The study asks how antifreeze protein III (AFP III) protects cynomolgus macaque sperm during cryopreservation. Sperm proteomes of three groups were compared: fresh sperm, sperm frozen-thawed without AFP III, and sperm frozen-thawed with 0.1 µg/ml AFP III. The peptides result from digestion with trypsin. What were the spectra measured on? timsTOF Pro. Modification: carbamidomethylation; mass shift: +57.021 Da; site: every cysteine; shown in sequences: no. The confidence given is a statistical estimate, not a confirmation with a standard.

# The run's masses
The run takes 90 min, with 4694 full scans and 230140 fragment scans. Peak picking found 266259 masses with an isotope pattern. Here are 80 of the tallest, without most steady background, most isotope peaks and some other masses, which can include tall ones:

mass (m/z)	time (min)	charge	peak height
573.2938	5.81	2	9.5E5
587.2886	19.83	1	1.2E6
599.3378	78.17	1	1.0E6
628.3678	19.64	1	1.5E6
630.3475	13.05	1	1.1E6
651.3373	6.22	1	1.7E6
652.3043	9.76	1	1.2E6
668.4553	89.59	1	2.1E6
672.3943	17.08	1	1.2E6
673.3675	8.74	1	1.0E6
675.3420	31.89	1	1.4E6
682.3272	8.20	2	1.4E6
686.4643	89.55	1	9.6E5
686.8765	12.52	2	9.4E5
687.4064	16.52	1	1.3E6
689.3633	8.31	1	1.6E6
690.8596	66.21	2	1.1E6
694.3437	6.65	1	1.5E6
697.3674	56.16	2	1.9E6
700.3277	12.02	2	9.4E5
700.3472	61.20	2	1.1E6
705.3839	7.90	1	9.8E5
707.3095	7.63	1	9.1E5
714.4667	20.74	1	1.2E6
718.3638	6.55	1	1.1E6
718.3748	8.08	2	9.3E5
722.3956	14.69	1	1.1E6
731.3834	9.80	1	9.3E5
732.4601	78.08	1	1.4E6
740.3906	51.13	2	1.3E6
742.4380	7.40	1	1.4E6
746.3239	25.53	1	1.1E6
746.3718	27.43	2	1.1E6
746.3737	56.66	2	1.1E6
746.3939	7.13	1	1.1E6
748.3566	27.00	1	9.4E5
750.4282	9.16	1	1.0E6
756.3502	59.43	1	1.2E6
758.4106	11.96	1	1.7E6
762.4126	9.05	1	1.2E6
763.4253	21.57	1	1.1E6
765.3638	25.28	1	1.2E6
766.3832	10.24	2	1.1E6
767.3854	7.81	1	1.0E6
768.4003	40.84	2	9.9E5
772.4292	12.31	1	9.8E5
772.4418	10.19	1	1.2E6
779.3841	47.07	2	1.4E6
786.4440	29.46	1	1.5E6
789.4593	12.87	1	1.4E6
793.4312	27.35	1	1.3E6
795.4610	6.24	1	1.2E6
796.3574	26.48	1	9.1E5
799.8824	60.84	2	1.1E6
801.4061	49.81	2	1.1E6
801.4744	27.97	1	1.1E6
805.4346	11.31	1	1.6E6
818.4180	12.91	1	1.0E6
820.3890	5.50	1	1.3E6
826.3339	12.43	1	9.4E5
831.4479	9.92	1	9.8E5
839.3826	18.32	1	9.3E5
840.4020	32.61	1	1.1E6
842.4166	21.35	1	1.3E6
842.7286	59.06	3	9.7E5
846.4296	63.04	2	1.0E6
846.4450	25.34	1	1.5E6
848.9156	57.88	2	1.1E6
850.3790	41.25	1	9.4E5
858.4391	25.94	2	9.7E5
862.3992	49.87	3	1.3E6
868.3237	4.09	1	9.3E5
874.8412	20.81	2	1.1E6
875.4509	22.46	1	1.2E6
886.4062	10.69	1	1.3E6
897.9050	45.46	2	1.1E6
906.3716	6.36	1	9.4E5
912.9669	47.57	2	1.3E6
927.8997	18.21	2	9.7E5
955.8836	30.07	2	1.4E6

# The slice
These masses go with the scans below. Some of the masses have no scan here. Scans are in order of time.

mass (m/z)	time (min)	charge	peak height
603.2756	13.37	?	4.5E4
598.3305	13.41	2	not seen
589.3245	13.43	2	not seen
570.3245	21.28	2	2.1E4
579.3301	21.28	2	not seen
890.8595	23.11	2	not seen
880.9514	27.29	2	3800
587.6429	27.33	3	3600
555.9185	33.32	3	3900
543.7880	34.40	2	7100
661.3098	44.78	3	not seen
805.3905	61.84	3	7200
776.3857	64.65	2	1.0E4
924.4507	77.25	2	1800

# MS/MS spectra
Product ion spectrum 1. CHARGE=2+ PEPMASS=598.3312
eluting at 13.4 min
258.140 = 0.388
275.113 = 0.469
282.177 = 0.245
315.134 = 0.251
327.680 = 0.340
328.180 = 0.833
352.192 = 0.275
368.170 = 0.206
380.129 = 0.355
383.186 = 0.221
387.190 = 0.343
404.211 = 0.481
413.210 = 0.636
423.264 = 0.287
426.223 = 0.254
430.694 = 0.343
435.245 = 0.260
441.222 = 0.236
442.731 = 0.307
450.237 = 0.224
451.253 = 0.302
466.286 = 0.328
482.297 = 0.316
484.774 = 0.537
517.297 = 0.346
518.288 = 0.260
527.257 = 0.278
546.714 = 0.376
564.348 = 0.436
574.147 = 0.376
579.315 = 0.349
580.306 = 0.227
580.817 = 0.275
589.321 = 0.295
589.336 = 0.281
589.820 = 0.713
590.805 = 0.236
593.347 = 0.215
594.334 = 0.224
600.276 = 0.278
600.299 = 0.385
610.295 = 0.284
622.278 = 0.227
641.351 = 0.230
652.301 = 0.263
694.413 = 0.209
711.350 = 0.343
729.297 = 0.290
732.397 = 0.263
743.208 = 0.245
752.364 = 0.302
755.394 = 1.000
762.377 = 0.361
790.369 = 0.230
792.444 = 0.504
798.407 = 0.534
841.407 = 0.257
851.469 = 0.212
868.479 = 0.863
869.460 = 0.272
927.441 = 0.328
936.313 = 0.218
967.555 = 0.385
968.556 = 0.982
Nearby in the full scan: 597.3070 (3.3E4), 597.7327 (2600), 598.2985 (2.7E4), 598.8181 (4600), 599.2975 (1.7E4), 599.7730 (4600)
Best candidate: EVVLTHLQEK
Match confidence: 99%
Ion assignments:
258.140 = 0.388 = y2-18
275.113 = 0.469 = n/a
282.177 = 0.245 = n/a
315.134 = 0.251 = n/a
327.680 = 0.340 = y5^2
328.180 = 0.833 = b3
352.192 = 0.275 = int(LTH)
368.170 = 0.206 = n/a
380.129 = 0.355 = n/a
383.186 = 0.221 = n/a
387.190 = 0.343 = y3-17
404.211 = 0.481 = y3
413.210 = 0.636 = n/a
423.264 = 0.287 = b4-18
426.223 = 0.254 = y7-17^2
430.694 = 0.343 = n/a
435.245 = 0.260 = n/a
441.222 = 0.236 = n/a
442.731 = 0.307 = n/a
450.237 = 0.224 = n/a
451.253 = 0.302 = n/a
466.286 = 0.328 = n/a
482.297 = 0.316 = n/a
484.774 = 0.537 = n/a
517.297 = 0.346 = y4
518.288 = 0.260 = n/a
527.257 = 0.278 = n/a
546.714 = 0.376 = n/a
564.348 = 0.436 = n/a
574.147 = 0.376 = n/a
579.315 = 0.349 = n/a
580.306 = 0.227 = n/a
580.817 = 0.275 = n/a
589.321 = 0.295 = n/a
589.336 = 0.281 = precursor-18^2
589.820 = 0.713 = precursor-17^2
590.805 = 0.236 = n/a
593.347 = 0.215 = n/a
594.334 = 0.224 = n/a
600.276 = 0.278 = n/a
600.299 = 0.385 = n/a
610.295 = 0.284 = n/a
622.278 = 0.227 = n/a
641.351 = 0.230 = n/a
652.301 = 0.263 = n/a
694.413 = 0.209 = n/a
711.350 = 0.343 = n/a
729.297 = 0.290 = n/a
732.397 = 0.263 = n/a
743.208 = 0.245 = n/a
752.364 = 0.302 = n/a
755.394 = 1.000 = y6
762.377 = 0.361 = n/a
790.369 = 0.230 = n/a
792.444 = 0.504 = b7
798.407 = 0.534 = n/a
841.407 = 0.257 = n/a
851.469 = 0.212 = y7-17
868.479 = 0.863 = y7
869.460 = 0.272 = n/a
927.441 = 0.328 = n/a
936.313 = 0.218 = n/a
967.555 = 0.385 = y8
968.556 = 0.982 = n/a

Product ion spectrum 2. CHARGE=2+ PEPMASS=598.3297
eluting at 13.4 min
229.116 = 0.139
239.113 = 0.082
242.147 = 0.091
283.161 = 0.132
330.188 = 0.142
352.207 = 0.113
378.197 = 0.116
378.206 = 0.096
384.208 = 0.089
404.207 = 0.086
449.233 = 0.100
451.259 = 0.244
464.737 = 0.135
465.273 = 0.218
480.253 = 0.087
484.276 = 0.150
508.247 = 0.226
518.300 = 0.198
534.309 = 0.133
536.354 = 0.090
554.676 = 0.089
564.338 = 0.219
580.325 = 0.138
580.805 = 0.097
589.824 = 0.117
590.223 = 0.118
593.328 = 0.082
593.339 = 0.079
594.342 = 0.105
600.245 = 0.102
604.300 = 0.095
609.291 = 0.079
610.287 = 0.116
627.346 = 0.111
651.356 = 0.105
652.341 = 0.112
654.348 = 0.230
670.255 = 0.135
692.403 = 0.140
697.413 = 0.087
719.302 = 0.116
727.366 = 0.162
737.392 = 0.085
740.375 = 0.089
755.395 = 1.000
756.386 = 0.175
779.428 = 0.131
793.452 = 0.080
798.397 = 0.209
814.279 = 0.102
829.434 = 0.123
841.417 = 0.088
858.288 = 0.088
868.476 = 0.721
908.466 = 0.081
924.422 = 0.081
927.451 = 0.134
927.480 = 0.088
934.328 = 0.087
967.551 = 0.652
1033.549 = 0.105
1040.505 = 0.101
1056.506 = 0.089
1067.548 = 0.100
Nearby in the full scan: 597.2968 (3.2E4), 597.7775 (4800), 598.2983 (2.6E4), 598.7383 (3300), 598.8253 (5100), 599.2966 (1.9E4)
Same precursor as scan 1 and at about the same time. Shared peaks include scan 1's y3, y6, y7 and y8.
Best candidate: EVVLTHLQEK
Match confidence: 95%
Ion assignments:
229.116 = 0.139 = b2
239.113 = 0.082 = n/a
242.147 = 0.091 = n/a
283.161 = 0.132 = n/a
330.188 = 0.142 = n/a
352.207 = 0.113 = n/a
378.197 = 0.116 = n/a
378.206 = 0.096 = y6^2
384.208 = 0.089 = n/a
404.207 = 0.086 = y3
449.233 = 0.100 = n/a
451.259 = 0.244 = int(VLTH)
464.737 = 0.135 = n/a
465.273 = 0.218 = int(LTHL)
480.253 = 0.087 = int(THLQ)
484.276 = 0.150 = y8^2
508.247 = 0.226 = int(HLQE)
518.300 = 0.198 = n/a
534.309 = 0.133 = n/a
536.354 = 0.090 = n/a
554.676 = 0.089 = n/a
564.338 = 0.219 = n/a
580.325 = 0.138 = n/a
580.805 = 0.097 = n/a
589.824 = 0.117 = precursor-17^2
590.223 = 0.118 = n/a
593.328 = 0.082 = n/a
593.339 = 0.079 = n/a
594.342 = 0.105 = n/a
600.245 = 0.102 = n/a
604.300 = 0.095 = n/a
609.291 = 0.079 = n/a
610.287 = 0.116 = n/a
627.346 = 0.111 = n/a
651.356 = 0.105 = n/a
652.341 = 0.112 = n/a
654.348 = 0.230 = y5
670.255 = 0.135 = n/a
692.403 = 0.140 = n/a
697.413 = 0.087 = n/a
719.302 = 0.116 = n/a
727.366 = 0.162 = n/a
737.392 = 0.085 = y6-18
740.375 = 0.089 = n/a
755.395 = 1.000 = y6
756.386 = 0.175 = n/a
779.428 = 0.131 = n/a
793.452 = 0.080 = n/a
798.397 = 0.209 = n/a
814.279 = 0.102 = n/a
829.434 = 0.123 = n/a
841.417 = 0.088 = n/a
858.288 = 0.088 = n/a
868.476 = 0.721 = y7
908.466 = 0.081 = n/a
924.422 = 0.081 = n/a
927.451 = 0.134 = n/a
927.480 = 0.088 = n/a
934.328 = 0.087 = n/a
967.551 = 0.652 = y8
1033.549 = 0.105 = n/a
1040.505 = 0.101 = n/a
1056.506 = 0.089 = n/a
1067.548 = 0.100 = n/a

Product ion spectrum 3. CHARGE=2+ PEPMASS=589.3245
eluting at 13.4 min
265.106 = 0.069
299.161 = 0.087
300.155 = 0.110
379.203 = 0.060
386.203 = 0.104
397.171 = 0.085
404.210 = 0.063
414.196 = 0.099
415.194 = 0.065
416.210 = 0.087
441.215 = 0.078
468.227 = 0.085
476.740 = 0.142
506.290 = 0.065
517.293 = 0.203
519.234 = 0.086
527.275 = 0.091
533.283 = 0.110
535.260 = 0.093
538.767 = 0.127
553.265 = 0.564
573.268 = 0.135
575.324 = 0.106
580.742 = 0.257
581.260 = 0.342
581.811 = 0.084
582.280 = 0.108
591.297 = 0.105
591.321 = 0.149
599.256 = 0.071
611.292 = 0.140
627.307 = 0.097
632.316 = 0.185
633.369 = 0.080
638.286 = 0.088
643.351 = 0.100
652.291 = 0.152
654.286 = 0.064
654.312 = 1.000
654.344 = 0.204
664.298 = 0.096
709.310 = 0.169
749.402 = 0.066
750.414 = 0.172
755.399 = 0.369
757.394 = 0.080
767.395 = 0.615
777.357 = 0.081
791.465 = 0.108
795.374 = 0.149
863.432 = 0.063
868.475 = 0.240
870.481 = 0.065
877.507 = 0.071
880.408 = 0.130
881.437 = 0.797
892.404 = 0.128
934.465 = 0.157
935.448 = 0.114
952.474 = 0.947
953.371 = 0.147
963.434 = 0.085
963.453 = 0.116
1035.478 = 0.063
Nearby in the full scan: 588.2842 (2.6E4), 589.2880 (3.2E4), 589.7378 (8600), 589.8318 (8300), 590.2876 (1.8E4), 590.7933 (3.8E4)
Best candidate: no reliable match

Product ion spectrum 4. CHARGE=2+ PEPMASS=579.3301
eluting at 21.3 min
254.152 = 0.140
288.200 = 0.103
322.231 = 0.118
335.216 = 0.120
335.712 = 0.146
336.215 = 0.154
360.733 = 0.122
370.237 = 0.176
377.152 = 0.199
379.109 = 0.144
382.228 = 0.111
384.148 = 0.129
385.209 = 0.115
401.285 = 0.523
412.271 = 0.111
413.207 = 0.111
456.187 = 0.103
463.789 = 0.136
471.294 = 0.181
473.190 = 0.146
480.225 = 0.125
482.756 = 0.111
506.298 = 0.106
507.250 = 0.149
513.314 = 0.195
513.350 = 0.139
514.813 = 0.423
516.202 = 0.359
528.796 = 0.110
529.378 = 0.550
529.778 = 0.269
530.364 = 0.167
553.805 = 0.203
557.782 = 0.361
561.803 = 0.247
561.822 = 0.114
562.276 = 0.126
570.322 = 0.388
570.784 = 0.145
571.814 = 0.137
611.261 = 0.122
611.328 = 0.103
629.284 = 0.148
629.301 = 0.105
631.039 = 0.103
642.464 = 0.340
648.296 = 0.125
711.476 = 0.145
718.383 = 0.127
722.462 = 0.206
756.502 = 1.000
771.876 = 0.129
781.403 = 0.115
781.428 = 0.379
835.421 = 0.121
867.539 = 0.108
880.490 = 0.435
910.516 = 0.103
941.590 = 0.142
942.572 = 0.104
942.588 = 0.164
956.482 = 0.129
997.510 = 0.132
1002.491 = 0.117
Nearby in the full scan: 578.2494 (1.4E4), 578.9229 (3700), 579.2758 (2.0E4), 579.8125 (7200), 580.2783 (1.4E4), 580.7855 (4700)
Best candidate: ESGQNIKILR
Match confidence: 99%
Ion assignments:
254.152 = 0.140 = n/a
288.200 = 0.103 = y2
322.231 = 0.118 = n/a
335.216 = 0.120 = n/a
335.712 = 0.146 = n/a
336.215 = 0.154 = n/a
360.733 = 0.122 = n/a
370.237 = 0.176 = y6-17^2
377.152 = 0.199 = n/a
379.109 = 0.144 = n/a
382.228 = 0.111 = n/a
384.148 = 0.129 = b4-18
385.209 = 0.115 = n/a
401.285 = 0.523 = y3
412.271 = 0.111 = n/a
413.207 = 0.111 = n/a
456.187 = 0.103 = n/a
463.789 = 0.136 = n/a
471.294 = 0.181 = y8^2
473.190 = 0.146 = n/a
480.225 = 0.125 = n/a
482.756 = 0.111 = n/a
506.298 = 0.106 = y9-17^2
507.250 = 0.149 = n/a
513.314 = 0.195 = n/a
513.350 = 0.139 = n/a
514.813 = 0.423 = y9^2
516.202 = 0.359 = b5
528.796 = 0.110 = n/a
529.378 = 0.550 = y4
529.778 = 0.269 = n/a
530.364 = 0.167 = n/a
553.805 = 0.203 = n/a
557.782 = 0.361 = n/a
561.803 = 0.247 = n/a
561.822 = 0.114 = n/a
562.276 = 0.126 = n/a
570.322 = 0.388 = precursor-18^2
570.784 = 0.145 = n/a
571.814 = 0.137 = n/a
611.261 = 0.122 = n/a
611.328 = 0.103 = n/a
629.284 = 0.148 = b6
629.301 = 0.105 = n/a
631.039 = 0.103 = n/a
642.464 = 0.340 = y5
648.296 = 0.125 = n/a
711.476 = 0.145 = n/a
718.383 = 0.127 = n/a
722.462 = 0.206 = n/a
756.502 = 1.000 = y6
771.876 = 0.129 = n/a
781.403 = 0.115 = n/a
781.428 = 0.379 = n/a
835.421 = 0.121 = n/a
867.539 = 0.108 = y7-17
880.490 = 0.435 = n/a
910.516 = 0.103 = n/a
941.590 = 0.142 = y8
942.572 = 0.104 = n/a
942.588 = 0.164 = y8+i
956.482 = 0.129 = n/a
997.510 = 0.132 = n/a
1002.491 = 0.117 = n/a

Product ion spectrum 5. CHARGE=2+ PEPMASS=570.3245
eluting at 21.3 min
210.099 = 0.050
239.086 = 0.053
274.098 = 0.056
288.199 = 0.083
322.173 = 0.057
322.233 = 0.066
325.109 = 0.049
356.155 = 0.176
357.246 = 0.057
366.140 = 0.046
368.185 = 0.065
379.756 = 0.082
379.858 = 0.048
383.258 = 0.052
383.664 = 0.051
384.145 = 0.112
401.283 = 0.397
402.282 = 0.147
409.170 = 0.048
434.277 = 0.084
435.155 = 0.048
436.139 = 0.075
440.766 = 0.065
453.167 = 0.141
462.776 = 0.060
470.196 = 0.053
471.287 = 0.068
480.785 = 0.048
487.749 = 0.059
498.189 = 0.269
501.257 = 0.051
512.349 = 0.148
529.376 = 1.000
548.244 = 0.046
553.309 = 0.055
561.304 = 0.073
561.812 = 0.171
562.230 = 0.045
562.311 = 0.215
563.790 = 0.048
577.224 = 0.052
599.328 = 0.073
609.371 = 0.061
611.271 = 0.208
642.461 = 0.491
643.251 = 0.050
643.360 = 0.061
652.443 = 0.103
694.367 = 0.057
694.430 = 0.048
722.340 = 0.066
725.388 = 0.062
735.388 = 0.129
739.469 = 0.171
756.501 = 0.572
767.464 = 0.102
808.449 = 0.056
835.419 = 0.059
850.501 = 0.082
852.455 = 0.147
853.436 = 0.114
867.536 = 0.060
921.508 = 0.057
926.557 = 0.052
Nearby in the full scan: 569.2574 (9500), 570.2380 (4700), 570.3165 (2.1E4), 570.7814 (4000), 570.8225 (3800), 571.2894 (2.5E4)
Against scan 4, the neutral mass is about 18.01 Da lighter. Recurring here: scan 4's y2, y3, y4, y5 and y6. Shifted by that mass: scan 4's b5 to 498.19, b6 to 611.27.
Best candidate: [Glu->pyro-Glu]-ESGQNIKILR
Match confidence: 75%
Ion assignments:
210.099 = 0.050 = n/a
239.086 = 0.053 = n/a
274.098 = 0.056 = n/a
288.199 = 0.083 = y2
322.173 = 0.057 = n/a
322.233 = 0.066 = n/a
325.109 = 0.049 = n/a
356.155 = 0.176 = a4
357.246 = 0.057 = n/a
366.140 = 0.046 = b4-18
368.185 = 0.065 = n/a
379.756 = 0.082 = n/a
379.858 = 0.048 = n/a
383.258 = 0.052 = n/a
383.664 = 0.051 = n/a
384.145 = 0.112 = b4
401.283 = 0.397 = y3
402.282 = 0.147 = n/a
409.170 = 0.048 = n/a
434.277 = 0.084 = n/a
435.155 = 0.048 = n/a
436.139 = 0.075 = n/a
440.766 = 0.065 = n/a
453.167 = 0.141 = n/a
462.776 = 0.060 = y8-17^2
470.196 = 0.053 = a5
471.287 = 0.068 = n/a
480.785 = 0.048 = n/a
487.749 = 0.059 = n/a
498.189 = 0.269 = b5
501.257 = 0.051 = n/a
512.349 = 0.148 = y4-17
529.376 = 1.000 = y4
548.244 = 0.046 = n/a
553.309 = 0.055 = n/a
561.304 = 0.073 = n/a
561.812 = 0.171 = precursor-17^2
562.230 = 0.045 = n/a
562.311 = 0.215 = precursor-17^2+i
563.790 = 0.048 = n/a
577.224 = 0.052 = n/a
599.328 = 0.073 = n/a
609.371 = 0.061 = n/a
611.271 = 0.208 = b6
642.461 = 0.491 = y5
643.251 = 0.050 = n/a
643.360 = 0.061 = n/a
652.443 = 0.103 = n/a
694.367 = 0.057 = n/a
694.430 = 0.048 = n/a
722.340 = 0.066 = b7-17
725.388 = 0.062 = n/a
735.388 = 0.129 = n/a
739.469 = 0.171 = y6-17
756.501 = 0.572 = y6
767.464 = 0.102 = n/a
808.449 = 0.056 = n/a
835.419 = 0.059 = b8-17
850.501 = 0.082 = n/a
852.455 = 0.147 = b8
853.436 = 0.114 = n/a
867.536 = 0.060 = y7-17
921.508 = 0.057 = n/a
926.557 = 0.052 = n/a

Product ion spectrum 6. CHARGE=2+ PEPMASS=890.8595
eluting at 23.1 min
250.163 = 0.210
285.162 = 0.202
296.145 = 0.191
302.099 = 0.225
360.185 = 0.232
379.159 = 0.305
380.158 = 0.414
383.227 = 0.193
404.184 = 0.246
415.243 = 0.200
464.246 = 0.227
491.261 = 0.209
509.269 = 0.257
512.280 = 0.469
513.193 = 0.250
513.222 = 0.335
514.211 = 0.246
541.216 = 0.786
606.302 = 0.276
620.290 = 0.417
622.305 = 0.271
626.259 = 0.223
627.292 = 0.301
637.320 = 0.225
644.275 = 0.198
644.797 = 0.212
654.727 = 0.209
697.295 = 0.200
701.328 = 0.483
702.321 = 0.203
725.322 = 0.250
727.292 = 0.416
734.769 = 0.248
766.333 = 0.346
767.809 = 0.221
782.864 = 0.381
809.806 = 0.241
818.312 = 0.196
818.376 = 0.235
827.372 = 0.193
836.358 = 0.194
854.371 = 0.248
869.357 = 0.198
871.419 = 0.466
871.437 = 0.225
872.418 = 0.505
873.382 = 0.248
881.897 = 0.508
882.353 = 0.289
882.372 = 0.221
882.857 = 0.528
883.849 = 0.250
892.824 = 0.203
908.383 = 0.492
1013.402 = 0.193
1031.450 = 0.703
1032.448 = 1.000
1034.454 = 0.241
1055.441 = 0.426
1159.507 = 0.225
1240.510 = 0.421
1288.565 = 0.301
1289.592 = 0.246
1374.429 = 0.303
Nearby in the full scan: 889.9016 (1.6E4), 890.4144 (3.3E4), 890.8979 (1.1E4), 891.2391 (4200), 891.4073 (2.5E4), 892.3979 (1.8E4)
Best candidate: TACAHWSSNCCLWK
Match confidence: 90%
Ion assignments:
250.163 = 0.210 = n/a
285.162 = 0.202 = n/a
296.145 = 0.191 = n/a
302.099 = 0.225 = n/a
360.185 = 0.232 = n/a
379.159 = 0.305 = n/a
380.158 = 0.414 = n/a
383.227 = 0.193 = n/a
404.184 = 0.246 = n/a
415.243 = 0.200 = n/a
464.246 = 0.227 = n/a
491.261 = 0.209 = n/a
509.269 = 0.257 = n/a
512.280 = 0.469 = n/a
513.193 = 0.250 = n/a
513.222 = 0.335 = a5
514.211 = 0.246 = n/a
541.216 = 0.786 = b5
606.302 = 0.276 = y4
620.290 = 0.417 = n/a
622.305 = 0.271 = n/a
626.259 = 0.223 = n/a
627.292 = 0.301 = n/a
637.320 = 0.225 = n/a
644.275 = 0.198 = n/a
644.797 = 0.212 = n/a
654.727 = 0.209 = n/a
697.295 = 0.200 = n/a
701.328 = 0.483 = n/a
702.321 = 0.203 = n/a
725.322 = 0.250 = n/a
727.292 = 0.416 = b6
734.769 = 0.248 = n/a
766.333 = 0.346 = y5
767.809 = 0.221 = n/a
782.864 = 0.381 = n/a
809.806 = 0.241 = n/a
818.312 = 0.196 = n/a
818.376 = 0.235 = n/a
827.372 = 0.193 = n/a
836.358 = 0.194 = n/a
854.371 = 0.248 = n/a
869.357 = 0.198 = n/a
871.419 = 0.466 = n/a
871.437 = 0.225 = n/a
872.418 = 0.505 = n/a
873.382 = 0.248 = n/a
881.897 = 0.508 = n/a
882.353 = 0.289 = precursor-17^2
882.372 = 0.221 = n/a
882.857 = 0.528 = precursor-17^2+i
883.849 = 0.250 = n/a
892.824 = 0.203 = n/a
908.383 = 0.492 = n/a
1013.402 = 0.193 = n/a
1031.450 = 0.703 = n/a
1032.448 = 1.000 = n/a
1034.454 = 0.241 = n/a
1055.441 = 0.426 = n/a
1159.507 = 0.225 = n/a
1240.510 = 0.421 = y9
1288.565 = 0.301 = n/a
1289.592 = 0.246 = n/a
1374.429 = 0.303 = n/a

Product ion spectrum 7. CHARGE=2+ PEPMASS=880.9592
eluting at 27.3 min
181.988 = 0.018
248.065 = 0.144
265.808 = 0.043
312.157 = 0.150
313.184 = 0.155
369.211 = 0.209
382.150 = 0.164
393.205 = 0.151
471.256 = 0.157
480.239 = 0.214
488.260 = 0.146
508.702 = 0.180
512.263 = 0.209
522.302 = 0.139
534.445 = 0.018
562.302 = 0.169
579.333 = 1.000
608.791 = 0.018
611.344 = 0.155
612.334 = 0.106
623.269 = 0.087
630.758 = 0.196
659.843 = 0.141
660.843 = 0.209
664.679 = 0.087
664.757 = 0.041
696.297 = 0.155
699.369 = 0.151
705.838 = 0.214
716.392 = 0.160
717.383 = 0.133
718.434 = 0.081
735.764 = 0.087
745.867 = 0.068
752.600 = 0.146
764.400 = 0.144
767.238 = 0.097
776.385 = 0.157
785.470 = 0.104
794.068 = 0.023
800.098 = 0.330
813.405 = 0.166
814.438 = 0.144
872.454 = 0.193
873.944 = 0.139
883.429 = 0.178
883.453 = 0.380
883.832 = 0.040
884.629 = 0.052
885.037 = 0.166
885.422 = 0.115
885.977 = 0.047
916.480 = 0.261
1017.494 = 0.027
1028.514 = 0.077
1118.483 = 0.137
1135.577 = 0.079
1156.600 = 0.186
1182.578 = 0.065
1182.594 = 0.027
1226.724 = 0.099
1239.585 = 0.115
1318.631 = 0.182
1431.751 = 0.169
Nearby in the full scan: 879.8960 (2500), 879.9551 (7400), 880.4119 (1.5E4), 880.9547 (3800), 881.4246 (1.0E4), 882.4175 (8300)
Best candidate: ISELSVSESIHGPLHR
Match confidence: 90%
Ion assignments:
181.988 = 0.018 = n/a
248.065 = 0.144 = n/a
265.808 = 0.043 = n/a
312.157 = 0.150 = b3-18
313.184 = 0.155 = n/a
369.211 = 0.209 = n/a
382.150 = 0.164 = n/a
393.205 = 0.151 = n/a
471.256 = 0.157 = n/a
480.239 = 0.214 = n/a
488.260 = 0.146 = n/a
508.702 = 0.180 = n/a
512.263 = 0.209 = b5-18
522.302 = 0.139 = n/a
534.445 = 0.018 = n/a
562.302 = 0.169 = y5-17
579.333 = 1.000 = y5
608.791 = 0.018 = n/a
611.344 = 0.155 = n/a
612.334 = 0.106 = n/a
623.269 = 0.087 = n/a
630.758 = 0.196 = n/a
659.843 = 0.141 = y12^2
660.843 = 0.209 = n/a
664.679 = 0.087 = n/a
664.757 = 0.041 = n/a
696.297 = 0.155 = n/a
699.369 = 0.151 = y6-17
705.838 = 0.214 = n/a
716.392 = 0.160 = n/a
717.383 = 0.133 = n/a
718.434 = 0.081 = n/a
735.764 = 0.087 = n/a
745.867 = 0.068 = n/a
752.600 = 0.146 = n/a
764.400 = 0.144 = n/a
767.238 = 0.097 = n/a
776.385 = 0.157 = n/a
785.470 = 0.104 = n/a
794.068 = 0.023 = n/a
800.098 = 0.330 = n/a
813.405 = 0.166 = n/a
814.438 = 0.144 = n/a
872.454 = 0.193 = precursor-17^2
873.944 = 0.139 = n/a
883.429 = 0.178 = n/a
883.453 = 0.380 = n/a
883.832 = 0.040 = n/a
884.629 = 0.052 = n/a
885.037 = 0.166 = n/a
885.422 = 0.115 = n/a
885.977 = 0.047 = n/a
916.480 = 0.261 = n/a
1017.494 = 0.027 = n/a
1028.514 = 0.077 = y9-17
1118.483 = 0.137 = n/a
1135.577 = 0.079 = n/a
1156.600 = 0.186 = n/a
1182.578 = 0.065 = n/a
1182.594 = 0.027 = b11
1226.724 = 0.099 = n/a
1239.585 = 0.115 = n/a
1318.631 = 0.182 = n/a
1431.751 = 0.169 = y13

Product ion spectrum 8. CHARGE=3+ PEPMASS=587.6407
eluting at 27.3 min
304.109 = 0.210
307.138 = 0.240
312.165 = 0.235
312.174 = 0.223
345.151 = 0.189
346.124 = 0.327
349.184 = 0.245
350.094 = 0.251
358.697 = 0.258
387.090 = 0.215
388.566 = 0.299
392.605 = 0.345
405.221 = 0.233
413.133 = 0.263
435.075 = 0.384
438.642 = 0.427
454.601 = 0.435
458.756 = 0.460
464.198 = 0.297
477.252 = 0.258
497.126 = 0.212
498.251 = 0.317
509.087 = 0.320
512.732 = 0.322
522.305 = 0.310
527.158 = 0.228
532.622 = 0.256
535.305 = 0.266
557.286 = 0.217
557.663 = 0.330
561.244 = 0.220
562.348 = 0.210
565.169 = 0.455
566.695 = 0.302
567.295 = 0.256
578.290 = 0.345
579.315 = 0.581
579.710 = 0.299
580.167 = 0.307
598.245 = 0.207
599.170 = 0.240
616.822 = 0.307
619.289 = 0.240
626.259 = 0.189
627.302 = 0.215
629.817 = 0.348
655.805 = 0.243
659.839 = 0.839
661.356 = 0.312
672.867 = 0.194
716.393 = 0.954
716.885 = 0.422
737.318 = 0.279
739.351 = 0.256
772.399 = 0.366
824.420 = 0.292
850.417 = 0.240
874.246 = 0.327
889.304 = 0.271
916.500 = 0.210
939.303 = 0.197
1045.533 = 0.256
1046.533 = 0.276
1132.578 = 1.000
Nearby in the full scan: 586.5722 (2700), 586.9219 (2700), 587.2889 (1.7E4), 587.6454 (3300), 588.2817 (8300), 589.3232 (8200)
Best candidate: ISELSVSESIHGPLHR
Match confidence: 99%
Ion assignments:
304.109 = 0.210 = int(SES)
307.138 = 0.240 = n/a
312.165 = 0.235 = n/a
312.174 = 0.223 = y2
345.151 = 0.189 = n/a
346.124 = 0.327 = n/a
349.184 = 0.245 = n/a
350.094 = 0.251 = n/a
358.697 = 0.258 = y6^2
387.090 = 0.215 = n/a
388.566 = 0.299 = n/a
392.605 = 0.345 = n/a
405.221 = 0.233 = int(IHGP)
413.133 = 0.263 = n/a
435.075 = 0.384 = n/a
438.642 = 0.427 = n/a
454.601 = 0.435 = n/a
458.756 = 0.460 = y8^2
464.198 = 0.297 = n/a
477.252 = 0.258 = n/a
497.126 = 0.212 = n/a
498.251 = 0.317 = n/a
509.087 = 0.320 = n/a
512.732 = 0.322 = n/a
522.305 = 0.310 = y4
527.158 = 0.228 = n/a
532.622 = 0.256 = n/a
535.305 = 0.266 = n/a
557.286 = 0.217 = n/a
557.663 = 0.330 = n/a
561.244 = 0.220 = n/a
562.348 = 0.210 = n/a
565.169 = 0.455 = n/a
566.695 = 0.302 = n/a
567.295 = 0.256 = n/a
578.290 = 0.345 = n/a
579.315 = 0.581 = n/a
579.710 = 0.299 = n/a
580.167 = 0.307 = n/a
598.245 = 0.207 = n/a
599.170 = 0.240 = n/a
616.822 = 0.307 = n/a
619.289 = 0.240 = n/a
626.259 = 0.189 = n/a
627.302 = 0.215 = n/a
629.817 = 0.348 = n/a
655.805 = 0.243 = n/a
659.839 = 0.839 = y12^2
661.356 = 0.312 = n/a
672.867 = 0.194 = n/a
716.393 = 0.954 = y6
716.885 = 0.422 = n/a
737.318 = 0.279 = n/a
739.351 = 0.256 = n/a
772.399 = 0.366 = y14-17^2
824.420 = 0.292 = y15^2
850.417 = 0.240 = n/a
874.246 = 0.327 = n/a
889.304 = 0.271 = n/a
916.500 = 0.210 = y8
939.303 = 0.197 = n/a
1045.533 = 0.256 = b10
1046.533 = 0.276 = b10+i
1132.578 = 1.000 = y10

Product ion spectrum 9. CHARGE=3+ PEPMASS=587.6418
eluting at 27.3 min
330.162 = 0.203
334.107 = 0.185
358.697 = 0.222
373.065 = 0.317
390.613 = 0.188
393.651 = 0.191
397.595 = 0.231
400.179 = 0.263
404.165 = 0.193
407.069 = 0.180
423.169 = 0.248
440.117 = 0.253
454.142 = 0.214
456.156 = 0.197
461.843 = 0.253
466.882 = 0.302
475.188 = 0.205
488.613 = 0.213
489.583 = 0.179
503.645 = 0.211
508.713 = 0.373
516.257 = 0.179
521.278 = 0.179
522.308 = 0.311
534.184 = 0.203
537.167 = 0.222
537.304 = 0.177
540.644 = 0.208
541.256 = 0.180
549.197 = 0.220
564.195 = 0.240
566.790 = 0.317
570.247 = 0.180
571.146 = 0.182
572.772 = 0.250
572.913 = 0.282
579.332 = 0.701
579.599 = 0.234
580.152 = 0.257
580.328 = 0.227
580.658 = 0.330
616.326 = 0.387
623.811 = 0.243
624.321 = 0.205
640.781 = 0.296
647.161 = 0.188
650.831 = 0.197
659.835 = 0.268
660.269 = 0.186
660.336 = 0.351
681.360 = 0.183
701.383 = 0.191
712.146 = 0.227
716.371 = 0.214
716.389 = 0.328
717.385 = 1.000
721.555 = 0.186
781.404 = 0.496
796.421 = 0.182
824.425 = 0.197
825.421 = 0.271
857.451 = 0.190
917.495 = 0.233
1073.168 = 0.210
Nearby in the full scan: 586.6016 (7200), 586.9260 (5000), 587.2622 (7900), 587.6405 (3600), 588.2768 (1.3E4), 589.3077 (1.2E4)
Same precursor as scan 8 and at about the same time. Recurring here: that scan's y4, y6^2, y12^2 and y15^2.
Best candidate: ISELSVSESIHGPLHR
Match confidence: 99%
Ion assignments:
330.162 = 0.203 = b3
334.107 = 0.185 = n/a
358.697 = 0.222 = y6^2
373.065 = 0.317 = n/a
390.613 = 0.188 = n/a
393.651 = 0.191 = n/a
397.595 = 0.231 = n/a
400.179 = 0.263 = n/a
404.165 = 0.193 = n/a
407.069 = 0.180 = n/a
423.169 = 0.248 = n/a
440.117 = 0.253 = n/a
454.142 = 0.214 = n/a
456.156 = 0.197 = n/a
461.843 = 0.253 = n/a
466.882 = 0.302 = n/a
475.188 = 0.205 = n/a
488.613 = 0.213 = n/a
489.583 = 0.179 = n/a
503.645 = 0.211 = n/a
508.713 = 0.373 = n/a
516.257 = 0.179 = n/a
521.278 = 0.179 = n/a
522.308 = 0.311 = y4
534.184 = 0.203 = n/a
537.167 = 0.222 = n/a
537.304 = 0.177 = n/a
540.644 = 0.208 = n/a
541.256 = 0.180 = n/a
549.197 = 0.220 = n/a
564.195 = 0.240 = n/a
566.790 = 0.317 = y10^2
570.247 = 0.180 = n/a
571.146 = 0.182 = n/a
572.772 = 0.250 = n/a
572.913 = 0.282 = n/a
579.332 = 0.701 = y5
579.599 = 0.234 = n/a
580.152 = 0.257 = n/a
580.328 = 0.227 = n/a
580.658 = 0.330 = n/a
616.326 = 0.387 = y11^2
623.811 = 0.243 = n/a
624.321 = 0.205 = n/a
640.781 = 0.296 = n/a
647.161 = 0.188 = n/a
650.831 = 0.197 = y12-18^2
659.835 = 0.268 = y12^2
660.269 = 0.186 = n/a
660.336 = 0.351 = y12^2+i
681.360 = 0.183 = n/a
701.383 = 0.191 = n/a
712.146 = 0.227 = n/a
716.371 = 0.214 = b14-18^2
716.389 = 0.328 = b7
717.385 = 1.000 = n/a
721.555 = 0.186 = n/a
781.404 = 0.496 = n/a
796.421 = 0.182 = n/a
824.425 = 0.197 = y15^2
825.421 = 0.271 = n/a
857.451 = 0.190 = n/a
917.495 = 0.233 = n/a
1073.168 = 0.210 = n/a

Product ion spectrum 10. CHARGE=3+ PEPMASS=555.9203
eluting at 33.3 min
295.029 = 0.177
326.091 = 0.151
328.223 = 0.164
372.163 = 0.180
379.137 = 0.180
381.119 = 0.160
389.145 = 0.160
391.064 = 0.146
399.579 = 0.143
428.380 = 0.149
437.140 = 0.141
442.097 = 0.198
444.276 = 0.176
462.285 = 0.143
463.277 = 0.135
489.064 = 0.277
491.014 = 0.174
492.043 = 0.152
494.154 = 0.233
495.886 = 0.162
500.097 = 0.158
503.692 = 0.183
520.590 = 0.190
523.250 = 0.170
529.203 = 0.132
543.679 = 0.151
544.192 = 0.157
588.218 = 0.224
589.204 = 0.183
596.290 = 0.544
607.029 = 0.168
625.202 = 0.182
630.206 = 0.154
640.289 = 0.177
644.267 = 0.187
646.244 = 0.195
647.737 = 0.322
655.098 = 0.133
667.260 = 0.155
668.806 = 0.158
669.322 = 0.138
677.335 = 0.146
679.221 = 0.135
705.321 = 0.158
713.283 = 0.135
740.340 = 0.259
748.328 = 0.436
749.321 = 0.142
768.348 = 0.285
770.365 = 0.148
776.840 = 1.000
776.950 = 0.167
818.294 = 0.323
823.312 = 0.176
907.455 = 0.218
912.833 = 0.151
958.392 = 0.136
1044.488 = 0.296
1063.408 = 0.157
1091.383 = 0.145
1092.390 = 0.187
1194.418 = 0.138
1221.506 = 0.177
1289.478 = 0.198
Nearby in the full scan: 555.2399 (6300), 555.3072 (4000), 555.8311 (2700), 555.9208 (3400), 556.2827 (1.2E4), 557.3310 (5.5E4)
Best candidate: IGCSGFHGDCLTLTK
Match confidence: 80%
Ion assignments:
295.029 = 0.177 = n/a
326.091 = 0.151 = n/a
328.223 = 0.164 = n/a
372.163 = 0.180 = n/a
379.137 = 0.180 = n/a
381.119 = 0.160 = n/a
389.145 = 0.160 = int(DCL)
391.064 = 0.146 = n/a
399.579 = 0.143 = n/a
428.380 = 0.149 = n/a
437.140 = 0.141 = n/a
442.097 = 0.198 = n/a
444.276 = 0.176 = y4-18
462.285 = 0.143 = y4
463.277 = 0.135 = n/a
489.064 = 0.277 = n/a
491.014 = 0.174 = n/a
492.043 = 0.152 = n/a
494.154 = 0.233 = n/a
495.886 = 0.162 = n/a
500.097 = 0.158 = n/a
503.692 = 0.183 = n/a
520.590 = 0.190 = n/a
523.250 = 0.170 = n/a
529.203 = 0.132 = n/a
543.679 = 0.151 = n/a
544.192 = 0.157 = n/a
588.218 = 0.224 = n/a
589.204 = 0.183 = n/a
596.290 = 0.544 = y10^2
607.029 = 0.168 = n/a
625.202 = 0.182 = n/a
630.206 = 0.154 = n/a
640.289 = 0.177 = n/a
644.267 = 0.187 = b12-18^2
646.244 = 0.195 = n/a
647.737 = 0.322 = n/a
655.098 = 0.133 = n/a
667.260 = 0.155 = n/a
668.806 = 0.158 = n/a
669.322 = 0.138 = n/a
677.335 = 0.146 = n/a
679.221 = 0.135 = n/a
705.321 = 0.158 = n/a
713.283 = 0.135 = n/a
740.340 = 0.259 = n/a
748.328 = 0.436 = y13^2
749.321 = 0.142 = n/a
768.348 = 0.285 = n/a
770.365 = 0.148 = n/a
776.840 = 1.000 = y14^2
776.950 = 0.167 = n/a
818.294 = 0.323 = n/a
823.312 = 0.176 = n/a
907.455 = 0.218 = y8
912.833 = 0.151 = n/a
958.392 = 0.136 = n/a
1044.488 = 0.296 = y9
1063.408 = 0.157 = n/a
1091.383 = 0.145 = b10
1092.390 = 0.187 = b10+i
1194.418 = 0.138 = n/a
1221.506 = 0.177 = n/a
1289.478 = 0.198 = n/a

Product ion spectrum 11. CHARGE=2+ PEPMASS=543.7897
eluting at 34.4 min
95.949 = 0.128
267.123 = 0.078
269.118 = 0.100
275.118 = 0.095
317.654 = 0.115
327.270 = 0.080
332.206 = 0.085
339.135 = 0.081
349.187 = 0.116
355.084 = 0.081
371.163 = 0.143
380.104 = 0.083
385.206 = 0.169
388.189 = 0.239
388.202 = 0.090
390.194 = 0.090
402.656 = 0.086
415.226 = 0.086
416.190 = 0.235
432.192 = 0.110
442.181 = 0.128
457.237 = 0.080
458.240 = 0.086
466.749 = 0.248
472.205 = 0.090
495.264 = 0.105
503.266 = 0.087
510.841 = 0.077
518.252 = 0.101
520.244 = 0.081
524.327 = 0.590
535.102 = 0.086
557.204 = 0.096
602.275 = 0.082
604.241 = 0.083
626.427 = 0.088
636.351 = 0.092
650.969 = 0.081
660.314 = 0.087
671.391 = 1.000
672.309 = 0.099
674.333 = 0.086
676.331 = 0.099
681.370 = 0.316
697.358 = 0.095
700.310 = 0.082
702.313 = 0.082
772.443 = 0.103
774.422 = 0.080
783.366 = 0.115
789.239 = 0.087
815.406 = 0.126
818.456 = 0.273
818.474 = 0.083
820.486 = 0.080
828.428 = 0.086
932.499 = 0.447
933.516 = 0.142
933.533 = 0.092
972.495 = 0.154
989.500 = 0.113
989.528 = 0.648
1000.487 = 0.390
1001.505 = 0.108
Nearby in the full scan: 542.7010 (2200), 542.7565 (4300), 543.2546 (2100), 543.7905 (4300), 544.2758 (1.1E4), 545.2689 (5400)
Best candidate: PGNFFHVLR
Match confidence: 99%
Ion assignments:
95.949 = 0.128 = n/a
267.123 = 0.078 = n/a
269.118 = 0.100 = b3
275.118 = 0.095 = n/a
317.654 = 0.115 = n/a
327.270 = 0.080 = n/a
332.206 = 0.085 = n/a
339.135 = 0.081 = n/a
349.187 = 0.116 = n/a
355.084 = 0.081 = n/a
371.163 = 0.143 = n/a
380.104 = 0.083 = n/a
385.206 = 0.169 = n/a
388.189 = 0.239 = n/a
388.202 = 0.090 = n/a
390.194 = 0.090 = n/a
402.656 = 0.086 = n/a
415.226 = 0.086 = n/a
416.190 = 0.235 = b4
432.192 = 0.110 = n/a
442.181 = 0.128 = n/a
457.237 = 0.080 = n/a
458.240 = 0.086 = y7-17^2
466.749 = 0.248 = y7^2
472.205 = 0.090 = n/a
495.264 = 0.105 = y8^2
503.266 = 0.087 = n/a
510.841 = 0.077 = n/a
518.252 = 0.101 = n/a
520.244 = 0.081 = n/a
524.327 = 0.590 = y4
535.102 = 0.086 = n/a
557.204 = 0.096 = n/a
602.275 = 0.082 = n/a
604.241 = 0.083 = n/a
626.427 = 0.088 = n/a
636.351 = 0.092 = n/a
650.969 = 0.081 = n/a
660.314 = 0.087 = n/a
671.391 = 1.000 = y5
672.309 = 0.099 = n/a
674.333 = 0.086 = n/a
676.331 = 0.099 = n/a
681.370 = 0.316 = n/a
697.358 = 0.095 = n/a
700.310 = 0.082 = b6
702.313 = 0.082 = n/a
772.443 = 0.103 = n/a
774.422 = 0.080 = n/a
783.366 = 0.115 = n/a
789.239 = 0.087 = n/a
815.406 = 0.126 = n/a
818.456 = 0.273 = n/a
818.474 = 0.083 = y6
820.486 = 0.080 = n/a
828.428 = 0.086 = n/a
932.499 = 0.447 = y7
933.516 = 0.142 = n/a
933.533 = 0.092 = n/a
972.495 = 0.154 = y8-17
989.500 = 0.113 = n/a
989.528 = 0.648 = y8
1000.487 = 0.390 = n/a
1001.505 = 0.108 = n/a

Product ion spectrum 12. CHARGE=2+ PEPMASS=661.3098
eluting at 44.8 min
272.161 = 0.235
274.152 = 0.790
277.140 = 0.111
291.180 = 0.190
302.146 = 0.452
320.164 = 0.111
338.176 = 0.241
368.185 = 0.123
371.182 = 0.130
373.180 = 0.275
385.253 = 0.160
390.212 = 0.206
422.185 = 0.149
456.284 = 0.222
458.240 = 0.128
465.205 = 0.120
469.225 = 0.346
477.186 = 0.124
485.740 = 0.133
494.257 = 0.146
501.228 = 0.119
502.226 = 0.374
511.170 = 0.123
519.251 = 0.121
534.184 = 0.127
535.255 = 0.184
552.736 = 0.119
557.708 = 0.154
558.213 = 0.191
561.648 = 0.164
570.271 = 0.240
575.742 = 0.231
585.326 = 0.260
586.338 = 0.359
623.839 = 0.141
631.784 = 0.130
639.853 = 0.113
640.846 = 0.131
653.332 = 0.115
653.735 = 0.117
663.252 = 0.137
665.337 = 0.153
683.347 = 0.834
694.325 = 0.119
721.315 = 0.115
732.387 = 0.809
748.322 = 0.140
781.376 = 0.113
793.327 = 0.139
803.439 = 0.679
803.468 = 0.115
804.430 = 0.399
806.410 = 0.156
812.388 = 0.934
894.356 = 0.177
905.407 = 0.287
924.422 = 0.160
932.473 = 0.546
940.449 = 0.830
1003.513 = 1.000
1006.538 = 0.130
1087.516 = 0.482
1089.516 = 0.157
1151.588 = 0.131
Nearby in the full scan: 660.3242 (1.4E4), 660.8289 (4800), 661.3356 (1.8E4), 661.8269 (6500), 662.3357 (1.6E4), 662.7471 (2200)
Best candidate: AYFQELTMYR
Match confidence: 99%
Ion assignments:
272.161 = 0.235 = n/a
274.152 = 0.790 = n/a
277.140 = 0.111 = n/a
291.180 = 0.190 = n/a
302.146 = 0.452 = n/a
320.164 = 0.111 = n/a
338.176 = 0.241 = y2
368.185 = 0.123 = n/a
371.182 = 0.130 = n/a
373.180 = 0.275 = n/a
385.253 = 0.160 = n/a
390.212 = 0.206 = n/a
422.185 = 0.149 = n/a
456.284 = 0.222 = n/a
458.240 = 0.128 = n/a
465.205 = 0.120 = n/a
469.225 = 0.346 = y3
477.186 = 0.124 = n/a
485.740 = 0.133 = n/a
494.257 = 0.146 = n/a
501.228 = 0.119 = n/a
502.226 = 0.374 = n/a
511.170 = 0.123 = n/a
519.251 = 0.121 = n/a
534.184 = 0.127 = n/a
535.255 = 0.184 = y8-18^2
552.736 = 0.119 = n/a
557.708 = 0.154 = n/a
558.213 = 0.191 = n/a
561.648 = 0.164 = n/a
570.271 = 0.240 = y4
575.742 = 0.231 = n/a
585.326 = 0.260 = n/a
586.338 = 0.359 = n/a
623.839 = 0.141 = n/a
631.784 = 0.130 = n/a
639.853 = 0.113 = n/a
640.846 = 0.131 = n/a
653.332 = 0.115 = n/a
653.735 = 0.117 = n/a
663.252 = 0.137 = n/a
665.337 = 0.153 = y5-18
683.347 = 0.834 = y5
694.325 = 0.119 = n/a
721.315 = 0.115 = n/a
732.387 = 0.809 = n/a
748.322 = 0.140 = n/a
781.376 = 0.113 = n/a
793.327 = 0.139 = n/a
803.439 = 0.679 = n/a
803.468 = 0.115 = n/a
804.430 = 0.399 = n/a
806.410 = 0.156 = n/a
812.388 = 0.934 = y6
894.356 = 0.177 = n/a
905.407 = 0.287 = n/a
924.422 = 0.160 = n/a
932.473 = 0.546 = n/a
940.449 = 0.830 = y7
1003.513 = 1.000 = n/a
1006.538 = 0.130 = n/a
1087.516 = 0.482 = y8
1089.516 = 0.157 = n/a
1151.588 = 0.131 = n/a

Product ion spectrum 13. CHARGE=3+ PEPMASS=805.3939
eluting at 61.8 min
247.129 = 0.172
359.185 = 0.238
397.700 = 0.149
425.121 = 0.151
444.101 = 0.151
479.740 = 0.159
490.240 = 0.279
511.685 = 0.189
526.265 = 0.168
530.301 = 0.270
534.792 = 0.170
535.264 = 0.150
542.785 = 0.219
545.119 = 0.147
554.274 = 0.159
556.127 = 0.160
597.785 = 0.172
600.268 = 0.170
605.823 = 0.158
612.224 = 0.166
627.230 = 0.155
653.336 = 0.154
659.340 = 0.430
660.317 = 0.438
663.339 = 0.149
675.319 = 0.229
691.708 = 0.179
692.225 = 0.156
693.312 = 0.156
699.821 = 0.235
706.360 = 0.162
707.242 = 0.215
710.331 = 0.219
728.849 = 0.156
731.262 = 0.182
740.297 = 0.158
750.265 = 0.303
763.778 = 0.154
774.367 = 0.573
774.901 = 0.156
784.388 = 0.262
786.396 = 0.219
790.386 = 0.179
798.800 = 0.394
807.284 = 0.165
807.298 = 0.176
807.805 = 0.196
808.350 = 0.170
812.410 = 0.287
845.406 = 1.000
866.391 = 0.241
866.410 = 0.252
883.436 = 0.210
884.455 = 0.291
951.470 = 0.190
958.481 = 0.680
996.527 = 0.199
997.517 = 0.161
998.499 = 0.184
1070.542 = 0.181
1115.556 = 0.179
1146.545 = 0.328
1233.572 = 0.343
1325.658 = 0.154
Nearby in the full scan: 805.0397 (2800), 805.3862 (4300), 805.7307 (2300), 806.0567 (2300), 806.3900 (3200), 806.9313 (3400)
Best candidate: NAPSPAATSSLAISGMIADEVQQR
Match confidence: 60%
Runners-up: NAPSPAATSSIAISGMIADEVQQR (30%)
Ion assignments (best match):
247.129 = 0.172 = n/a
359.185 = 0.238 = n/a
397.700 = 0.149 = n/a
425.121 = 0.151 = n/a
444.101 = 0.151 = n/a
479.740 = 0.159 = y8^2
490.240 = 0.279 = n/a
511.685 = 0.189 = n/a
526.265 = 0.168 = n/a
530.301 = 0.270 = y4
534.792 = 0.170 = n/a
535.264 = 0.150 = n/a
542.785 = 0.219 = n/a
545.119 = 0.147 = n/a
554.274 = 0.159 = n/a
556.127 = 0.160 = n/a
597.785 = 0.172 = n/a
600.268 = 0.170 = n/a
605.823 = 0.158 = n/a
612.224 = 0.166 = n/a
627.230 = 0.155 = n/a
653.336 = 0.154 = n/a
659.340 = 0.430 = y5
660.317 = 0.438 = n/a
663.339 = 0.149 = n/a
675.319 = 0.229 = n/a
691.708 = 0.179 = n/a
692.225 = 0.156 = n/a
693.312 = 0.156 = b8-17
699.821 = 0.235 = n/a
706.360 = 0.162 = n/a
707.242 = 0.215 = n/a
710.331 = 0.219 = b8
728.849 = 0.156 = n/a
731.262 = 0.182 = n/a
740.297 = 0.158 = n/a
750.265 = 0.303 = n/a
763.778 = 0.154 = n/a
774.367 = 0.573 = y6
774.901 = 0.156 = n/a
784.388 = 0.262 = n/a
786.396 = 0.219 = n/a
790.386 = 0.179 = n/a
798.800 = 0.394 = n/a
807.284 = 0.165 = n/a
807.298 = 0.176 = n/a
807.805 = 0.196 = n/a
808.350 = 0.170 = n/a
812.410 = 0.287 = n/a
845.406 = 1.000 = y7
866.391 = 0.241 = b10-18
866.410 = 0.252 = n/a
883.436 = 0.210 = n/a
884.455 = 0.291 = n/a
951.470 = 0.190 = n/a
958.481 = 0.680 = y8
996.527 = 0.199 = n/a
997.517 = 0.161 = n/a
998.499 = 0.184 = n/a
1070.542 = 0.181 = n/a
1115.556 = 0.179 = n/a
1146.545 = 0.328 = y10
1233.572 = 0.343 = y11
1325.658 = 0.154 = b15

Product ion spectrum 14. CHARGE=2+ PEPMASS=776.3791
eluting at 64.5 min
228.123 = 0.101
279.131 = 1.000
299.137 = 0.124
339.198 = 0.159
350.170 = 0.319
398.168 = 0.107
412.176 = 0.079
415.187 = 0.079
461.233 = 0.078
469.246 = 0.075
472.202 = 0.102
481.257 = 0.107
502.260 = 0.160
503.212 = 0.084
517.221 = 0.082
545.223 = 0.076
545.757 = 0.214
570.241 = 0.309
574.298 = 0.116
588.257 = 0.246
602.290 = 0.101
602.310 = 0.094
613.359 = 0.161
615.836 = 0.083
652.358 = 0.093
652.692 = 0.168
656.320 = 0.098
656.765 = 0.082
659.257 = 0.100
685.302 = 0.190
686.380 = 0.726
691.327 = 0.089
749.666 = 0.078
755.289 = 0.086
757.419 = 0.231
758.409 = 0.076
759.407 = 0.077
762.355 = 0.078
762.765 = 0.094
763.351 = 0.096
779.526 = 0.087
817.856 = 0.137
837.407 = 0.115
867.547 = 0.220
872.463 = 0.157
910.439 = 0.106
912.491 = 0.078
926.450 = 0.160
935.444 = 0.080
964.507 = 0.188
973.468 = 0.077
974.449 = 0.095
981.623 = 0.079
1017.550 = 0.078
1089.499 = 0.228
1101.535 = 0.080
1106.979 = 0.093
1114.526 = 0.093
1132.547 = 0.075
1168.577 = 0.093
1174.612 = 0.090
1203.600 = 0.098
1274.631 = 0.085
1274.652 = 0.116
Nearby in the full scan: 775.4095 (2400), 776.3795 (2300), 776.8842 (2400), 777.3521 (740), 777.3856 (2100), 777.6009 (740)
Best candidate: no confident match

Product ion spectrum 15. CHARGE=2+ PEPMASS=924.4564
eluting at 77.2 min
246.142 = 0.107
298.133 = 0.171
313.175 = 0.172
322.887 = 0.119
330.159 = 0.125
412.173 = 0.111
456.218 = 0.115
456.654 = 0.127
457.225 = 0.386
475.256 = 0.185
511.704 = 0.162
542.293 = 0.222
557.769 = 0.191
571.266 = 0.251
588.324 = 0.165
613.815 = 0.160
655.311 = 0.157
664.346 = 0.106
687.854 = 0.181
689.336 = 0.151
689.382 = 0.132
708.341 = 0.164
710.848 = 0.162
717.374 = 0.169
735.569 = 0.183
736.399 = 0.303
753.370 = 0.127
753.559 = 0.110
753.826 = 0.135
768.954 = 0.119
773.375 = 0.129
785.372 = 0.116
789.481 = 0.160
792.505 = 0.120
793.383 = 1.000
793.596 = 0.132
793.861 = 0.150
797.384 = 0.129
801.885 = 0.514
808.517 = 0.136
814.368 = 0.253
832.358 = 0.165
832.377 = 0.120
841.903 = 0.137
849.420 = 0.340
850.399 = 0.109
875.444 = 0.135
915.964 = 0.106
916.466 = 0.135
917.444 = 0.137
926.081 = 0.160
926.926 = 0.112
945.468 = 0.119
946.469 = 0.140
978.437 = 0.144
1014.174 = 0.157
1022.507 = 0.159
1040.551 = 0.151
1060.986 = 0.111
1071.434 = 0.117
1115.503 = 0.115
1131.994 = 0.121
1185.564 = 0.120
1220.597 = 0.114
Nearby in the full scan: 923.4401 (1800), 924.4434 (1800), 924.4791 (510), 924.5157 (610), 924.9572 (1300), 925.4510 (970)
Best candidate: EDVLNSLNNNFLQTLN
Match confidence: 80%
Ion assignments:
246.142 = 0.107 = y2
298.133 = 0.171 = n/a
313.175 = 0.172 = n/a
322.887 = 0.119 = n/a
330.159 = 0.125 = y3-17
412.173 = 0.111 = n/a
456.218 = 0.115 = n/a
456.654 = 0.127 = n/a
457.225 = 0.386 = b4
475.256 = 0.185 = n/a
511.704 = 0.162 = n/a
542.293 = 0.222 = n/a
557.769 = 0.191 = n/a
571.266 = 0.251 = b5
588.324 = 0.165 = y5
613.815 = 0.160 = n/a
655.311 = 0.157 = n/a
664.346 = 0.106 = n/a
687.854 = 0.181 = n/a
689.336 = 0.151 = n/a
689.382 = 0.132 = n/a
708.341 = 0.164 = n/a
710.848 = 0.162 = n/a
717.374 = 0.169 = n/a
735.569 = 0.183 = n/a
736.399 = 0.303 = n/a
753.370 = 0.127 = b7-18
753.559 = 0.110 = n/a
753.826 = 0.135 = n/a
768.954 = 0.119 = n/a
773.375 = 0.129 = n/a
785.372 = 0.116 = n/a
789.481 = 0.160 = n/a
792.505 = 0.120 = n/a
793.383 = 1.000 = n/a
793.596 = 0.132 = n/a
793.861 = 0.150 = n/a
797.384 = 0.129 = n/a
801.885 = 0.514 = n/a
808.517 = 0.136 = n/a
814.368 = 0.253 = n/a
832.358 = 0.165 = n/a
832.377 = 0.120 = n/a
841.903 = 0.137 = n/a
849.420 = 0.340 = n/a
850.399 = 0.109 = n/a
875.444 = 0.135 = n/a
915.964 = 0.106 = n/a
916.466 = 0.135 = n/a
917.444 = 0.137 = n/a
926.081 = 0.160 = n/a
926.926 = 0.112 = n/a
945.468 = 0.119 = y8-18
946.469 = 0.140 = y8-18+i
978.437 = 0.144 = n/a
1014.174 = 0.157 = n/a
1022.507 = 0.159 = n/a
1040.551 = 0.151 = n/a
1060.986 = 0.111 = n/a
1071.434 = 0.117 = n/a
1115.503 = 0.115 = n/a
1131.994 = 0.121 = n/a
1185.564 = 0.120 = n/a
1220.597 = 0.114 = n/a

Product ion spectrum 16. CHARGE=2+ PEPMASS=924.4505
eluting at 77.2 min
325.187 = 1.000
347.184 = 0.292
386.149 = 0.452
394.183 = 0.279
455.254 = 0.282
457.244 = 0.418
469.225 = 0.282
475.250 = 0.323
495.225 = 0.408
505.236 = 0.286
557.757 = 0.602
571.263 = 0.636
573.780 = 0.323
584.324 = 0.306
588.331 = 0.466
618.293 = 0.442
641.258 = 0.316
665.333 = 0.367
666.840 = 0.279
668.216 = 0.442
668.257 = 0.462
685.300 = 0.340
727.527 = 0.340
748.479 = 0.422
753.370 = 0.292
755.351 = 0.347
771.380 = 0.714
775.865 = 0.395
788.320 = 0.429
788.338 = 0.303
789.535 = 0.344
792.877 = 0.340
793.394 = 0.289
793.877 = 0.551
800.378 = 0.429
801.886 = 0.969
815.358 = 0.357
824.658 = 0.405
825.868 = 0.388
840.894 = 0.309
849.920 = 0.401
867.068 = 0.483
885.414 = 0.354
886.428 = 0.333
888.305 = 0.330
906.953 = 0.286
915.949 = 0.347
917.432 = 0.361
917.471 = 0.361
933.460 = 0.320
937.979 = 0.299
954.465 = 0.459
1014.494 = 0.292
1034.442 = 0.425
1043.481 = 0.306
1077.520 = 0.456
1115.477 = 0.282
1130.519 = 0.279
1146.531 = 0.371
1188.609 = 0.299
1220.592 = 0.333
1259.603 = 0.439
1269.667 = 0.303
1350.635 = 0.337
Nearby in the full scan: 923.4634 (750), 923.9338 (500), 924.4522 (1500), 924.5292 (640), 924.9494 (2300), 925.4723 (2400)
Best candidate: EDVLNSLNNNFLQTLN
Match confidence: 85%
Ion assignments:
325.187 = 1.000 = n/a
347.184 = 0.292 = y3
386.149 = 0.452 = n/a
394.183 = 0.279 = n/a
455.254 = 0.282 = n/a
457.244 = 0.418 = y4-18
469.225 = 0.282 = n/a
475.250 = 0.323 = y4
495.225 = 0.408 = n/a
505.236 = 0.286 = n/a
557.757 = 0.602 = n/a
571.263 = 0.636 = b5
573.780 = 0.323 = n/a
584.324 = 0.306 = n/a
588.331 = 0.466 = y5
618.293 = 0.442 = n/a
641.258 = 0.316 = b6-17
665.333 = 0.367 = n/a
666.840 = 0.279 = n/a
668.216 = 0.442 = n/a
668.257 = 0.462 = n/a
685.300 = 0.340 = n/a
727.527 = 0.340 = n/a
748.479 = 0.422 = n/a
753.370 = 0.292 = b7-18
755.351 = 0.347 = n/a
771.380 = 0.714 = b7
775.865 = 0.395 = n/a
788.320 = 0.429 = n/a
788.338 = 0.303 = n/a
789.535 = 0.344 = n/a
792.877 = 0.340 = n/a
793.394 = 0.289 = n/a
793.877 = 0.551 = n/a
800.378 = 0.429 = n/a
801.886 = 0.969 = n/a
815.358 = 0.357 = n/a
824.658 = 0.405 = n/a
825.868 = 0.388 = n/a
840.894 = 0.309 = n/a
849.920 = 0.401 = n/a
867.068 = 0.483 = n/a
885.414 = 0.354 = b8
886.428 = 0.333 = n/a
888.305 = 0.330 = n/a
906.953 = 0.286 = n/a
915.949 = 0.347 = precursor-17^2
917.432 = 0.361 = n/a
917.471 = 0.361 = n/a
933.460 = 0.320 = n/a
937.979 = 0.299 = n/a
954.465 = 0.459 = n/a
1014.494 = 0.292 = n/a
1034.442 = 0.425 = n/a
1043.481 = 0.306 = n/a
1077.520 = 0.456 = y9
1115.477 = 0.282 = n/a
1130.519 = 0.279 = n/a
1146.531 = 0.371 = n/a
1188.609 = 0.299 = n/a
1220.592 = 0.333 = n/a
1259.603 = 0.439 = y11-18
1269.667 = 0.303 = n/a
1350.635 = 0.337 = n/a

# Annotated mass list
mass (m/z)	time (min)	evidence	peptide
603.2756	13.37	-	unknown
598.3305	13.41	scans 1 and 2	EVVLTHLQEK
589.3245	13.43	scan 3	unknown
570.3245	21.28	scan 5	[Glu->pyro-Glu]-ESGQNIKILR (uncertain)
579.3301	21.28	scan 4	ESGQNIKILR
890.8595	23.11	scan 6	TACAHWSSNCCLWK
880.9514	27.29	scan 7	ISELSVSESIHGPLHR
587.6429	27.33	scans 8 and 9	ISELSVSESIHGPLHR
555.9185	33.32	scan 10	IGCSGFHGDCLTLTK (uncertain)
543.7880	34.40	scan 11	PGNFFHVLR
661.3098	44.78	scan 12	AYFQELTMYR
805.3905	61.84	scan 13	NAPSPAATSSLAISGMIADEVQQR (I or L uncertain)
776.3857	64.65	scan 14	unknown
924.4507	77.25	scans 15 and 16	EDVLNSLNNNFLQTLN